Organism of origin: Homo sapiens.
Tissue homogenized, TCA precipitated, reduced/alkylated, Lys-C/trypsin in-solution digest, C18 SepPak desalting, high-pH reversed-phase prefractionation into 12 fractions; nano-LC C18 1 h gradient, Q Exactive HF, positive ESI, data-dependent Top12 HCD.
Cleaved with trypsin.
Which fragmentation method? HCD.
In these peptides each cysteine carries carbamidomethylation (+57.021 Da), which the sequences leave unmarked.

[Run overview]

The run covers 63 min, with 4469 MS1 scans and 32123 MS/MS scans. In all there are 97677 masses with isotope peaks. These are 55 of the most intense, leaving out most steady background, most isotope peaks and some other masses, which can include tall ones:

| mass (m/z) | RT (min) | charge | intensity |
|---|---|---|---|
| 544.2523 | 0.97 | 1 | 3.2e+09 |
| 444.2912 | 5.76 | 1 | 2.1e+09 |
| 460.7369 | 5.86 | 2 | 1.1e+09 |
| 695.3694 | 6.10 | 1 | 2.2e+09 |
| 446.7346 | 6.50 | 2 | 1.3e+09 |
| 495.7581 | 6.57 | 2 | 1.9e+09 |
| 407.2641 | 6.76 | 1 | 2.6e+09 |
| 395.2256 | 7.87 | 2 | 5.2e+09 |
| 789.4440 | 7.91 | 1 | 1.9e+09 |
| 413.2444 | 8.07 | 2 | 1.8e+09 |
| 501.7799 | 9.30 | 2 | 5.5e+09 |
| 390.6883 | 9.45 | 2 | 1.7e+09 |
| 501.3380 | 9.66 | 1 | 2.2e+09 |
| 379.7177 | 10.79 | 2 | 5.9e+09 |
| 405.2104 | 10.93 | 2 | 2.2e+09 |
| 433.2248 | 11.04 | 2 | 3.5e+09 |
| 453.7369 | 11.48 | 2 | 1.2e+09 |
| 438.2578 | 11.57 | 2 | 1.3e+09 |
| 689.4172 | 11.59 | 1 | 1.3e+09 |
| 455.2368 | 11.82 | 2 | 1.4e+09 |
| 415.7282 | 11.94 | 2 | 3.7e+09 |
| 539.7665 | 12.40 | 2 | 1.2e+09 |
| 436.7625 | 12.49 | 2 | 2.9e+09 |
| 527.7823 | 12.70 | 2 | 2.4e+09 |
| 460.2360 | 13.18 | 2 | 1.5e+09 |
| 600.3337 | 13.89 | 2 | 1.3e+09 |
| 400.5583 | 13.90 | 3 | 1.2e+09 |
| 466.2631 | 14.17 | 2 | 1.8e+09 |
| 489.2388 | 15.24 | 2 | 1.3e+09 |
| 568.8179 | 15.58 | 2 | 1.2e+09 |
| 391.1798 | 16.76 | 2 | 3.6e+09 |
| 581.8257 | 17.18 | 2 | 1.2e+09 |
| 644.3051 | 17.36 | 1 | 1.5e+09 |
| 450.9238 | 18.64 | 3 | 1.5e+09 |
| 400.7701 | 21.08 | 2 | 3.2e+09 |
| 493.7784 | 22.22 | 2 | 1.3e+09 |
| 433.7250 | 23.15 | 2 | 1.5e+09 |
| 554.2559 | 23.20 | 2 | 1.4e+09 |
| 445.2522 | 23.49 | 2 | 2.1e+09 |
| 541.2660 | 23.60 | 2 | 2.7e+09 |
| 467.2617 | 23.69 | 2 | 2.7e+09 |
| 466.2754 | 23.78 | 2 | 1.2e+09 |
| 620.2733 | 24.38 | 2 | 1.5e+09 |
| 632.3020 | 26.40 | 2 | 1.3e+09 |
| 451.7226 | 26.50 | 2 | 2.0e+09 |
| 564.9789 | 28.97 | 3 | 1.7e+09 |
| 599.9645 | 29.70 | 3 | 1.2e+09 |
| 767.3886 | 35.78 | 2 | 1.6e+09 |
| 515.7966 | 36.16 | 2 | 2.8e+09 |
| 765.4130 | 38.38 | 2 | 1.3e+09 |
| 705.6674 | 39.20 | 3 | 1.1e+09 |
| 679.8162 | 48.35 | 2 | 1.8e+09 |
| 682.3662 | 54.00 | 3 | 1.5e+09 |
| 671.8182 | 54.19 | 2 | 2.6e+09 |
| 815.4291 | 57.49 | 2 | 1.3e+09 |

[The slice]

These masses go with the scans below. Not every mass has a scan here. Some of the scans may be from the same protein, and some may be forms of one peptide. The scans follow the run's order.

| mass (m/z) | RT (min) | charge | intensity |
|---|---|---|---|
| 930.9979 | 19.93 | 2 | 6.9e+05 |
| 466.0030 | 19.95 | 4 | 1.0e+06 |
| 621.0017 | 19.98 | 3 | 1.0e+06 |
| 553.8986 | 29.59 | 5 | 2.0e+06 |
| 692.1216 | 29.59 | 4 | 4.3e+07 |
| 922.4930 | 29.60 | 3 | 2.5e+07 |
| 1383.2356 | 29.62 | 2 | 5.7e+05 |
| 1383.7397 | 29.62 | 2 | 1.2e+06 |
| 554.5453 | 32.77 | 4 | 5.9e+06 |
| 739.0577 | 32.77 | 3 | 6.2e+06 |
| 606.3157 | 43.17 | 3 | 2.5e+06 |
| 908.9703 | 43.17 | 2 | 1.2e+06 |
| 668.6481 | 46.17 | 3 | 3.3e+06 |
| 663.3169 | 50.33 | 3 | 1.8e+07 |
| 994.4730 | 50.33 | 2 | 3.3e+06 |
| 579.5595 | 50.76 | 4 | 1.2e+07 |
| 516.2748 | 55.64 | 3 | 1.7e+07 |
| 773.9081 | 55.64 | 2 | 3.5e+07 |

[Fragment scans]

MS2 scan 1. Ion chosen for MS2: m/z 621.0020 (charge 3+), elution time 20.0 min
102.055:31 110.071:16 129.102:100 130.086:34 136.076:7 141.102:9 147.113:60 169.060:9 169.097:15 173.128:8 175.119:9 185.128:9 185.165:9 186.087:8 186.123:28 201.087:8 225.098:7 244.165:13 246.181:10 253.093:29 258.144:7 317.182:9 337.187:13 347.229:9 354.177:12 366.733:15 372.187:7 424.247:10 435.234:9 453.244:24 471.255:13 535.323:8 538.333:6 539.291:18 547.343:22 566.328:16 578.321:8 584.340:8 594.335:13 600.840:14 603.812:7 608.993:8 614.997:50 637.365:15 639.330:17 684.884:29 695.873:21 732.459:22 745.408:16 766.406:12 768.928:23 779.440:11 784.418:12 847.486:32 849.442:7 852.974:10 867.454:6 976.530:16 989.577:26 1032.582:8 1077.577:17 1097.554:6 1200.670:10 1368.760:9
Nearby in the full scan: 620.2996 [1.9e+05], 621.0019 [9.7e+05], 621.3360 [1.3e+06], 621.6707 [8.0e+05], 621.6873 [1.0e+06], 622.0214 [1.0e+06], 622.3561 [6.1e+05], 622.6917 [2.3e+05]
Ion assignments:
147.113 → y1
246.181 → y2
347.229 → y3
547.343 → y5
732.459 → y7
366.733 → y7^2
847.486 → y8
424.247 → y8^2
976.530 → y9
1077.577 → y10
539.291 → y10^2
603.812 → y11^2
639.330 → y12^2
695.873 → y13^2
745.408 → y14^2
372.187 → b4
471.255 → b5
584.340 → b6
784.418 → b8
129.102 → y1-18
130.086 → y1-17
169.060 → b2-18
354.177 → b4-18
453.244 → b5-18
566.328 → b6-18
637.365 → b7-18
766.406 → b8-18
867.454 → b9-18
102.055 → a1
614.997 → precursor-18^3
185.128 → IA internal
186.123 → GK internal
201.087 → AE internal
Best hit: EGGKVIAETEN(deam)GKTVTVK, probability 99%
Protein: Myosin-6 (MYH6, P13533)

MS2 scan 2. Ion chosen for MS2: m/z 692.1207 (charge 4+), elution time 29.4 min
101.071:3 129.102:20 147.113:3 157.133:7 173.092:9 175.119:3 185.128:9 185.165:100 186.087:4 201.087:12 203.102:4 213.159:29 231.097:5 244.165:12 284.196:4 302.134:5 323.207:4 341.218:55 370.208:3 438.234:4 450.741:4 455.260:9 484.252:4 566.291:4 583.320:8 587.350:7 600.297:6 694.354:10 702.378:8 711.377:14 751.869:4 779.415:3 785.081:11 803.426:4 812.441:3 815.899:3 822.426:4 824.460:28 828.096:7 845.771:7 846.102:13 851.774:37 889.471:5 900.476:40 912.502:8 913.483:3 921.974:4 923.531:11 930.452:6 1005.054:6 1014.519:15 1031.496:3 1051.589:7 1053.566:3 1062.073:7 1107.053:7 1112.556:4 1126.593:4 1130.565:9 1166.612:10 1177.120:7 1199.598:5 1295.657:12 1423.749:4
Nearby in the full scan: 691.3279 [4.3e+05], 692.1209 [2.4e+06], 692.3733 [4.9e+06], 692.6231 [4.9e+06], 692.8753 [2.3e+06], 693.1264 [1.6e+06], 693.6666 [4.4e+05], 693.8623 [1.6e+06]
Ion assignments:
147.113 → y1
244.165 → y2
341.218 → y3
455.260 → y4
583.320 → y5
711.377 → y6
824.460 → y7
923.531 → y8
1051.589 → y9
1166.612 → y10
1295.657 → y11
1423.749 → y12
812.441 → y14^2
912.502 → y16^2
1005.054 → y18^2
1062.073 → y19^2
1126.593 → y20^2
1177.120 → y21^2
785.081 → y21^3
828.096 → y22^3
851.774 → y23^3
889.471 → y24^3
213.159 → b2
284.196 → b3
921.974 → b17^2
129.102 → y1-18
323.207 → y3-18
438.234 → y4-17
566.291 → y5-17
694.354 → y6-17
803.426 → y14-18^2
1053.566 → y19-17^2
185.165 → a2
157.133 → IA-28 internal
173.092 → AE-28 internal
185.128 → IA internal
201.087 → AE internal
203.102 → ET-28 internal
231.097 → ET internal
302.134 → AET internal
370.208 → LQQ internal
484.252 → LQQN internal
101.071 → imm(Q)
Best hit: VIAETENGKTVTVKEDQVLQQNPPK, probability 99%
Protein: Myosin-6 (MYH6, P13533)

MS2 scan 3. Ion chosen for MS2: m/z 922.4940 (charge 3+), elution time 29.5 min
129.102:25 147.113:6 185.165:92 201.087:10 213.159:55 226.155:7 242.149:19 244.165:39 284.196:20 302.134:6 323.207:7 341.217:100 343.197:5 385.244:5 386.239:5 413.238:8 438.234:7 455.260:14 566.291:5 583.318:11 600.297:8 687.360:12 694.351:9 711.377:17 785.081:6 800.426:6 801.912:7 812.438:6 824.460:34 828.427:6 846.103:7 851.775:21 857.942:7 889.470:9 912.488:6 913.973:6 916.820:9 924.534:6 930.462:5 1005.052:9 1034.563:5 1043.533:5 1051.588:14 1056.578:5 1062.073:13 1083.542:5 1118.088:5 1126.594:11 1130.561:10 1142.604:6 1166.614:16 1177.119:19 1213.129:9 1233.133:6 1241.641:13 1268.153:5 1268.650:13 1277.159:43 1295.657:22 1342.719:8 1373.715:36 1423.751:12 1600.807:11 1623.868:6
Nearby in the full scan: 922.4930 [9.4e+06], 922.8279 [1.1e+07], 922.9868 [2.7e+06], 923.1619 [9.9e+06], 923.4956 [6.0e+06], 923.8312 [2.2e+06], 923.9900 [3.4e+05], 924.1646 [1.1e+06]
The same neutral mass as scan 2, in a different charge state and at about the same time. Shared peaks include that scan's y14^2, y16^2, y18^2, y19^2, y20^2, y21^2, y23^3 and y24^3.
Ion assignments:
147.113 → y1
244.165 → y2
341.217 → y3
455.260 → y4
583.318 → y5
711.377 → y6
824.460 → y7
1051.588 → y9
1166.614 → y10
1295.657 → y11
1423.751 → y12
1623.868 → y14
812.438 → y14^2
912.488 → y16^2
1005.052 → y18^2
1062.073 → y19^2
1126.594 → y20^2
1177.119 → y21^2
1241.641 → y22^2
1277.159 → y23^2
851.775 → y23^3
889.470 → y24^3
213.159 → b2
284.196 → b3
413.238 → b4
1043.533 → b10
1142.604 → b11
1342.719 → b13
800.426 → b15^2
857.942 → b16^2
1213.129 → b22^2
129.102 → y1-18
226.155 → y2-18
323.207 → y3-18
438.234 → y4-17
566.291 → y5-17
694.351 → y6-17
1034.563 → y9-17
1118.088 → y20-17^2
1233.133 → y22-17^2
1268.153 → y23-18^2
1268.650 → y23-17^2
185.165 → a2
385.244 → a4
916.820 → precursor-17^3
201.087 → AE internal
302.134 → AET internal
Best hit: VIAETENGKTVTVKEDQVLQQNPPK, probability 99%
Protein: Myosin-6 (MYH6, P13533)
Probably mixed in: IQTQPGYANTLRDAAPK [z=2] - b2 242.149, b3 343.197, y4 386.239, y10 1056.578, y13 1373.715, b15 1600.807

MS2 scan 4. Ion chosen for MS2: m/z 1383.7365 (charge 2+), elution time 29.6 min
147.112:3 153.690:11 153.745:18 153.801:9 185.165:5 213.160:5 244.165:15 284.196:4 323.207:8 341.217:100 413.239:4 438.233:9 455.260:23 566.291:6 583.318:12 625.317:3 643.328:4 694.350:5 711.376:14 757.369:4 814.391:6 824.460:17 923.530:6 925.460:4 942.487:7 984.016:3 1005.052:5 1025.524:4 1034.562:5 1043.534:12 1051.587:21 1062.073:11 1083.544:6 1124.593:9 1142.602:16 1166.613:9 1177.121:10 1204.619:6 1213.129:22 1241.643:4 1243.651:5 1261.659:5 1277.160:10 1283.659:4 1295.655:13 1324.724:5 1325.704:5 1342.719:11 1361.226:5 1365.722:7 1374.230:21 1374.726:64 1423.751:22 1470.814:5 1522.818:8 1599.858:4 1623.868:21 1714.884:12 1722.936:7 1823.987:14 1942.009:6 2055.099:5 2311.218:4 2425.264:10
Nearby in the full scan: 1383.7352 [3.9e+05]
Ion assignments:
147.112 → y1
244.165 → y2
341.217 → y3
455.260 → y4
583.318 → y5
711.376 → y6
824.460 → y7
923.530 → y8
1051.587 → y9
1166.613 → y10
1295.655 → y11
1423.751 → y12
1522.818 → y13
1623.868 → y14
1722.936 → y15
1823.987 → y16
1005.052 → y18^2
1062.073 → y19^2
1177.121 → y21^2
1241.643 → y22^2
1277.160 → y23^2
213.160 → b2
284.196 → b3
413.239 → b4
643.328 → b6
757.369 → b7
814.391 → b8
942.487 → b9
1043.534 → b10
1142.602 → b11
1243.651 → b12
1342.719 → b13
1470.814 → b14
1599.858 → b15
1714.884 → b16
1942.009 → b18
2055.099 → b19
2311.218 → b21
2425.264 → b22
1213.129 → b22^2
1261.659 → b23^2
323.207 → y3-18
438.233 → y4-17
566.291 → y5-17
694.350 → y6-17
1034.562 → y9-17
625.317 → b6-18
925.460 → b9-17
1025.524 → b10-18
1124.593 → b11-18
1325.704 → b13-17
1204.619 → b22-17^2
185.165 → a2
1374.230 → precursor-18^2
1374.726 → precursor-17^2
Best hit: VIAETENGKTVTVKEDQVLQQNPPK via the M+1 peak, probability 99%
Protein: Myosin-6 (MYH6, P13533)

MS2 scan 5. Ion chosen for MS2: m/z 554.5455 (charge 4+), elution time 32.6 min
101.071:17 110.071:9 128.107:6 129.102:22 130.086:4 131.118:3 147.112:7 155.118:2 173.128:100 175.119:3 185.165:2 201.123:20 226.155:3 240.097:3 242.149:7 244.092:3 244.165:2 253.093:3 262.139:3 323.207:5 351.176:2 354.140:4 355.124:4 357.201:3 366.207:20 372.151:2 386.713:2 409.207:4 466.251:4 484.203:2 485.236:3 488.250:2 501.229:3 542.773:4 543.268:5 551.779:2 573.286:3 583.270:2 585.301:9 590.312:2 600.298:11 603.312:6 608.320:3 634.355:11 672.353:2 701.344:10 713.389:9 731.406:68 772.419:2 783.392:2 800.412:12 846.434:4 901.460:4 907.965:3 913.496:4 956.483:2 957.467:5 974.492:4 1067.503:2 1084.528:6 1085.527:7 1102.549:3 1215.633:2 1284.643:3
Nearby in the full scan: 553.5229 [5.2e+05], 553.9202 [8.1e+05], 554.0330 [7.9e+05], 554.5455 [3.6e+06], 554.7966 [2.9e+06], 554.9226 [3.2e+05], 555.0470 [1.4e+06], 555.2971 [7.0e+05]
Ion assignments:
147.112 → y1
262.139 → y2
409.207 → y3
634.355 → y5
731.406 → y6
366.207 → y6^2
846.434 → y7
974.492 → y8
1102.549 → y9
551.779 → y9^2
1215.633 → y10
608.320 → y10^2
907.965 → y15^2
672.353 → y17^3
201.123 → b2
901.460 → b8
129.102 → y1-18
130.086 → y1-17
713.389 → y6-18
357.201 → y6-18^2
956.483 → y8-18
957.467 → y8-17
1085.527 → y9-17
542.773 → y9-18^2
543.268 → y9-17^2
173.128 → a2
226.155 → PK internal
242.149 → LQ internal
244.092 → DQ internal
323.207 → PPK internal
372.151 → QQN(deam) internal
485.236 → LQQN(deam) internal
488.250 → PKFD internal
501.229 → KEDQ internal
585.301 → PPKFD internal
101.071 → imm(Q)
Best hit: TVTVKEDQVLQQN(deam)PPKFDK, probability 99%
Protein: Myosin-6 (MYH6, P13533)

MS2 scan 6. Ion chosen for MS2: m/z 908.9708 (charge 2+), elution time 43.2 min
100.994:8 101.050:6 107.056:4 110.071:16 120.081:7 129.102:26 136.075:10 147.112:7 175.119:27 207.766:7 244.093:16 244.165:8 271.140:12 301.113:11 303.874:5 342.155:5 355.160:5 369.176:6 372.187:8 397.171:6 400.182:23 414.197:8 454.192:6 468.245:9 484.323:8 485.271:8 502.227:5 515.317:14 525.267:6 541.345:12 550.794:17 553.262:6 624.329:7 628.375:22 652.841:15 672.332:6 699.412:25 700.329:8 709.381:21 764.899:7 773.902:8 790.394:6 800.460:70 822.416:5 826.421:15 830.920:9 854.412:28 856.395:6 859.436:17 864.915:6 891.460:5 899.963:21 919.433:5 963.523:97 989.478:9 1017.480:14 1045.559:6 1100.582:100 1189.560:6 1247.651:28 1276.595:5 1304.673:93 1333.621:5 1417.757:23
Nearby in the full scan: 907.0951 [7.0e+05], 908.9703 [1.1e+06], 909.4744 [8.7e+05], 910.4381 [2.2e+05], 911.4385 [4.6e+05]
Ion assignments:
175.119 → y1
484.323 → y4
541.345 → y5
628.375 → y6
699.412 → y7
800.460 → y8
963.523 → y9
1100.582 → y10
550.794 → y10^2
1247.651 → y11
624.329 → y11^2
1304.673 → y12
652.841 → y12^2
1417.757 → y13
709.381 → y13^2
773.902 → y14^2
830.920 → y15^2
859.436 → y16^2
271.140 → b3
400.182 → b4
854.412 → b8
1017.480 → b9
1189.560 → b11
1276.595 → b12
1333.621 → b13
764.899 → y14-18^2
822.416 → y15-17^2
553.262 → b6-17
700.329 → b7-17
129.102 → a2
372.187 → a4
826.421 → a8
989.478 → a9
899.963 → precursor-18^2
244.093 → NE internal
301.113 → GNE internal
342.155 → GFH internal
414.197 → GNEL internal
110.071 → imm(H)
120.081 → imm(F)
136.075 → imm(Y)
Best hit: VGNELGFHYTASGPLVR, probability 99%
Protein: Lipoyl synthase, mitochondrial (LIAS, O43766)

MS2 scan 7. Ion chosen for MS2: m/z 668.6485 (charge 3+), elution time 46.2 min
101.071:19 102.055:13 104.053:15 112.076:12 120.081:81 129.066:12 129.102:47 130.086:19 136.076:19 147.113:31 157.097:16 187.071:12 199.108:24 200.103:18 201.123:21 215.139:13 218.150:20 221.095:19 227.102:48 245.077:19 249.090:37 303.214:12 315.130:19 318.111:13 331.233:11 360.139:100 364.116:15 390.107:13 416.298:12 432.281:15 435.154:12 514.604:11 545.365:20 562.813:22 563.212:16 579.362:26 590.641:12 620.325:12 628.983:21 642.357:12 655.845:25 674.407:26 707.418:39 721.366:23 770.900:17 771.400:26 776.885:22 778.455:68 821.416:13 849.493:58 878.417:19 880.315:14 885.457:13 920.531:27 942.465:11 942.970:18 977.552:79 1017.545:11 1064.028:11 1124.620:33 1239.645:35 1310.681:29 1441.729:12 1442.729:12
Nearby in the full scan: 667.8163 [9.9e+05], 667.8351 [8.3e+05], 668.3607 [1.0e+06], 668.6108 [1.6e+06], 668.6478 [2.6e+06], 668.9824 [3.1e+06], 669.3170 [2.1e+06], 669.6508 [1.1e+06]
Ion assignments:
147.113 → y1
303.214 → y2
416.298 → y3
579.362 → y4
707.418 → y5
778.455 → y6
849.493 → y7
920.531 → y8
977.552 → y9
1124.620 → y10
562.813 → y10^2
1239.645 → y11
620.325 → y11^2
1310.681 → y12
655.845 → y12^2
1441.729 → y13
721.366 → y13^2
249.090 → b2
364.116 → b3
435.154 → b4
563.212 → b5
880.315 → b8
129.102 → y1-18
130.086 → y1-17
776.885 → y14-17^2
221.095 → a2
129.066 → GA internal
187.071 → DA internal
200.103 → AQ internal
315.130 → DAQ internal
318.111 → MAD internal
101.071 → imm(Q)
104.053 → imm(M)
120.081 → imm(F)
136.076 → imm(Y)
1442.729 → y13 M+1
Best hit: M(ox)TDAQMADFGAAAQYLRK, probability 99%
Protein: Myosin-6 (MYH6, P13533)

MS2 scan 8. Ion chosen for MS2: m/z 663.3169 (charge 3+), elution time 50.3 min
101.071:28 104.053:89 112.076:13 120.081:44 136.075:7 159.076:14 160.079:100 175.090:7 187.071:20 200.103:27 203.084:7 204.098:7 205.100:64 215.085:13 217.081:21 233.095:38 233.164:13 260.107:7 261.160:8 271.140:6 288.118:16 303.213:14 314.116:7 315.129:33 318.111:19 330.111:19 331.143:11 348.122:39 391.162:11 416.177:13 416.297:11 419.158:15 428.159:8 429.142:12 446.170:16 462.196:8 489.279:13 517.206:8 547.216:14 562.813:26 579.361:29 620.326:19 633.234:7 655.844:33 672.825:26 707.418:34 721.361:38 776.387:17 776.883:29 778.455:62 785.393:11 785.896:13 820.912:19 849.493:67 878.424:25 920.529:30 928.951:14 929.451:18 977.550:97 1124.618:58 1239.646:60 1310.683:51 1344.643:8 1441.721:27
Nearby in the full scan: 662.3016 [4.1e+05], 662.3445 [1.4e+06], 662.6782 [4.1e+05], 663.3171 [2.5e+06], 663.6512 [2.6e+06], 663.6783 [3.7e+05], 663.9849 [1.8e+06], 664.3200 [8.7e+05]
Against scan 7, this peptide measures about 15.99 Da lighter. Shared peaks include that scan's y10, y10^2, y11, y11^2, y12, y12^2, y13 and y13^2. Shifted by that mass: that scan's b2 to 233.095, b3 to 348.122, b4 to 419.158, b5 to 547.216.
Ion assignments:
303.213 → y2
416.297 → y3
579.361 → y4
707.418 → y5
778.455 → y6
849.493 → y7
920.529 → y8
977.550 → y9
489.279 → y9^2
1124.618 → y10
562.813 → y10^2
1239.646 → y11
620.326 → y11^2
1310.683 → y12
655.844 → y12^2
1441.721 → y13
721.361 → y13^2
785.393 → y14^2
820.912 → y15^2
878.424 → y16^2
928.951 → y17^2
233.095 → b2
348.122 → b3
419.158 → b4
547.216 → b5
776.387 → y14-18^2
776.883 → y14-17^2
215.085 → b2-18
330.111 → b3-18
205.100 → a2
391.162 → a4
159.076 → DA-28 internal
175.090 → MA-28 internal
187.071 → DA internal
200.103 → AQ internal
203.084 → MA internal
217.081 → TD internal
260.107 → QM internal
271.140 → AAQ internal
288.118 → TDA internal
315.129 → DAQ internal
318.111 → MAD internal
331.143 → AQM internal
416.177 → TDAQ internal
446.170 → DAQM internal
101.071 → imm(Q)
104.053 → imm(M)
120.081 → imm(F)
136.075 → imm(Y)
785.896 → y14^2 M+1
929.451 → y17^2 M+1
Best hit: MTDAQMADFGAAAQYLRK, probability 99%
Protein: Myosin-6 (MYH6, P13533)

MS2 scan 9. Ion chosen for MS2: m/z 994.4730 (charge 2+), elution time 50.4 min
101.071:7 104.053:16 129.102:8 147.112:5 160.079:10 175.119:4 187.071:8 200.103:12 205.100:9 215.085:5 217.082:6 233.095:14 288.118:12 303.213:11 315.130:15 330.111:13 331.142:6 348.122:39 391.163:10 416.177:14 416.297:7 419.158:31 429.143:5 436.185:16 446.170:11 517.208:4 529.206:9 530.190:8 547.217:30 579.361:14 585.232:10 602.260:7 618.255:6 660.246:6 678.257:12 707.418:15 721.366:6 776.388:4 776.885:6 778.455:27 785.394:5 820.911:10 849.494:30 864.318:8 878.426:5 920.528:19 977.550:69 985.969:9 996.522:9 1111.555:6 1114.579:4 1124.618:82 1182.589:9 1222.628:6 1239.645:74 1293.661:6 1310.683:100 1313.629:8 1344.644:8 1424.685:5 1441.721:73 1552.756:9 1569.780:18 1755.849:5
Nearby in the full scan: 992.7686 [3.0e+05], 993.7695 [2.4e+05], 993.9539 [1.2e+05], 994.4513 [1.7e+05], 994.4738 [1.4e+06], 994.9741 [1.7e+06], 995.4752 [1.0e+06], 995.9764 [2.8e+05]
Same neutral mass as scan 8, at another charge and at about the same time. The peaks in common include scan 8's y10, y11, y12, y13, y13^2, y14^2, y15^2 and y16^2.
Ion assignments:
147.112 → y1
303.213 → y2
416.297 → y3
579.361 → y4
707.418 → y5
778.455 → y6
849.494 → y7
920.528 → y8
977.550 → y9
1124.618 → y10
1239.645 → y11
1310.683 → y12
1441.721 → y13
721.366 → y13^2
1569.780 → y14
785.394 → y14^2
820.911 → y15^2
1755.849 → y16
878.426 → y16^2
233.095 → b2
348.122 → b3
419.158 → b4
547.217 → b5
678.257 → b6
864.318 → b8
129.102 → y1-18
1222.628 → y11-17
1293.661 → y12-17
1424.685 → y13-17
1552.756 → y14-17
776.388 → y14-18^2
776.885 → y14-17^2
215.085 → b2-18
330.111 → b3-18
529.206 → b5-18
530.190 → b5-17
660.246 → b6-18
205.100 → a2
391.163 → a4
187.071 → DA internal
200.103 → AQ internal
217.082 → TD internal
288.118 → TDA internal
315.130 → DAQ internal
331.142 → AQM internal
416.177 → TDAQ internal
446.170 → DAQM internal
101.071 → imm(Q)
104.053 → imm(M)
Best hit: MTDAQMADFGAAAQYLRK, probability 99%
Protein: Myosin-6 (MYH6, P13533)

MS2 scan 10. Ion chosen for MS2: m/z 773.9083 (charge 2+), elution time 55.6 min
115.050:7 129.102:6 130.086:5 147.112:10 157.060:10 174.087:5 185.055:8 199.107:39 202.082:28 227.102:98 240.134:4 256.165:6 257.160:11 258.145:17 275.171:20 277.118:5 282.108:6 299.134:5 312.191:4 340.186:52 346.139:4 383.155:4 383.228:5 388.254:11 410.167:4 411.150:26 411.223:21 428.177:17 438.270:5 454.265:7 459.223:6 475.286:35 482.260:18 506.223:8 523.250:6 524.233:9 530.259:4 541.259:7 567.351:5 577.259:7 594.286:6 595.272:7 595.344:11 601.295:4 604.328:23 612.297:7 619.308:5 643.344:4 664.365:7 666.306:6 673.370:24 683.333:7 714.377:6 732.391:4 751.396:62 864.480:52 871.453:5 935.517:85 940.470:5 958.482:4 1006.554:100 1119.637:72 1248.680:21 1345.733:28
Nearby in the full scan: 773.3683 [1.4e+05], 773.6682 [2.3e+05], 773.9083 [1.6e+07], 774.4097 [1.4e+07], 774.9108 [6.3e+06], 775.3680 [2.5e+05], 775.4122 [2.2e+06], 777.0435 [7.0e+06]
Ion assignments:
147.112 → y1
275.171 → y2
388.254 → y3
475.286 → y4
604.328 → y5
751.396 → y6
864.480 → y7
935.517 → y8
1006.554 → y9
1119.637 → y10
1248.680 → y11
1345.733 → y12
673.370 → y12^2
202.082 → b2
299.134 → b3
428.177 → b4
541.259 → b5
612.297 → b6
683.333 → b7
129.102 → y1-18
130.086 → y1-17
257.160 → y2-18
258.145 → y2-17
664.365 → y12-18^2
185.055 → b2-17
282.108 → b3-17
410.167 → b4-18
411.150 → b4-17
523.250 → b5-18
524.233 → b5-17
594.286 → b6-18
595.272 → b6-17
666.306 → b7-17
174.087 → a2
199.107 → PE-28 internal
227.102 → PE internal
256.165 → LAA internal
277.118 → FE internal
340.186 → PEL internal
411.223 → PELA internal
482.260 → PELAA internal
595.344 → PELAAL internal
Best hit: SNPELAALFESIQK, probability 50%; else SNPELAAIFESIQK, probability 50%
Mass alone cannot separate the I and L versions.
Protein: Cullin-associated NEDD8-dissociated protein 1 (CAND1, Q86VP6) (or a close relative)

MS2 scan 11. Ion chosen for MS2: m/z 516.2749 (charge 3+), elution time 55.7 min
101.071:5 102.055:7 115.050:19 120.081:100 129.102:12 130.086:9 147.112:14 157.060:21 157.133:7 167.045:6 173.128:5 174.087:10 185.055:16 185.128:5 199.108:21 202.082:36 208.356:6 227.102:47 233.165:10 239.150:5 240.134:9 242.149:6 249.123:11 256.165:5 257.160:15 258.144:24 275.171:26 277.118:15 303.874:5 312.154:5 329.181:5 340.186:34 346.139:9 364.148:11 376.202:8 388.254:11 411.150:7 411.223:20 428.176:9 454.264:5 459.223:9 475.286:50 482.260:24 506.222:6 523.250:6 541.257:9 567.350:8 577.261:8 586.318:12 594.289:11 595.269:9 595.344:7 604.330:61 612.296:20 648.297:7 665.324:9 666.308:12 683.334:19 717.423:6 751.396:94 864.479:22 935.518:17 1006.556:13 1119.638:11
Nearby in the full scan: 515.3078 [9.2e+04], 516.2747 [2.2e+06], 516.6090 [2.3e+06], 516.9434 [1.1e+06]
Ion assignments:
147.112 → y1
275.171 → y2
388.254 → y3
475.286 → y4
604.330 → y5
751.396 → y6
376.202 → y6^2
864.479 → y7
935.518 → y8
1006.556 → y9
1119.638 → y10
202.082 → b2
428.176 → b4
541.257 → b5
612.296 → b6
683.334 → b7
129.102 → y1-18
130.086 → y1-17
257.160 → y2-18
258.144 → y2-17
586.318 → y5-18
185.055 → b2-17
411.150 → b4-17
523.250 → b5-18
594.289 → b6-18
595.269 → b6-17
665.324 → b7-18
666.308 → b7-17
174.087 → a2
157.133 → LA-28 internal
185.128 → LA internal
199.108 → PE-28 internal
227.102 → PE internal
242.149 → IQ internal
249.123 → FE-28 internal
256.165 → LAA internal
277.118 → FE internal
329.181 → SIQ internal
340.186 → PEL internal
346.139 → FES-18 internal
364.148 → FES internal
411.223 → PELA internal
482.260 → PELAA internal
595.344 → PELAAL internal
101.071 → imm(Q)
102.055 → imm(E)
120.081 → imm(F)
Best hit: SNPELAALFESIQK, probability 50%; else SNPELAAIFESIQK, probability 50%
Mass alone cannot separate the I and L versions.
Protein: Cullin-associated NEDD8-dissociated protein 1 (CAND1, Q86VP6) (or a close relative)

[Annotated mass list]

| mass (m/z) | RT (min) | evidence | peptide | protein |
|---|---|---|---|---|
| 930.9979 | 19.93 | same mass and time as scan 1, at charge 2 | EGGKVIAETEN(deam)GKTVTVK | MYH6 |
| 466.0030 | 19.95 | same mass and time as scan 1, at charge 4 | EGGKVIAETEN(deam)GKTVTVK | MYH6 |
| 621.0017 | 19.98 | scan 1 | EGGKVIAETEN(deam)GKTVTVK | MYH6 |
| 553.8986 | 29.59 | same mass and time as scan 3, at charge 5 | VIAETENGKTVTVKEDQVLQQNPPK | MYH6 |
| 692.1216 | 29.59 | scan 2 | VIAETENGKTVTVKEDQVLQQNPPK | MYH6 |
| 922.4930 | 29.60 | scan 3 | VIAETENGKTVTVKEDQVLQQNPPK | MYH6 |
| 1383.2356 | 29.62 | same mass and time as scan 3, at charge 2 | VIAETENGKTVTVKEDQVLQQNPPK | MYH6 |
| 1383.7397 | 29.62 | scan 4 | VIAETENGKTVTVKEDQVLQQNPPK via the M+1 peak | MYH6 |
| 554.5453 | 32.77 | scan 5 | TVTVKEDQVLQQN(deam)PPKFDK | MYH6 |
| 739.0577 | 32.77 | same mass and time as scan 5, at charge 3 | TVTVKEDQVLQQN(deam)PPKFDK | MYH6 |
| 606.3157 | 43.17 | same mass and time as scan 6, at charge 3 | VGNELGFHYTASGPLVR | LIAS |
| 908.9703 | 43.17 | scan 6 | VGNELGFHYTASGPLVR | LIAS |
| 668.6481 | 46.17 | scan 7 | M(ox)TDAQMADFGAAAQYLRK | MYH6 |
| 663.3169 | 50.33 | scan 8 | MTDAQMADFGAAAQYLRK | MYH6 |
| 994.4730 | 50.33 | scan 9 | MTDAQMADFGAAAQYLRK | MYH6 |
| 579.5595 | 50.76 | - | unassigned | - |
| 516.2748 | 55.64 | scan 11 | SNPELAALFESIQK (I or L uncertain) | CAND1 (or a close relative) |
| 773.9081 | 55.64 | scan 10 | SNPELAALFESIQK (I or L uncertain) | CAND1 (or a close relative) |

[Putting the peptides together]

- Scans 1, 2, 3, 4, 5, 7, 8 and 9: 4 peptides of Myosin-6 (MYH6, P13533). These scans cover residues 1-18 and 55-86 of its 1939 residues.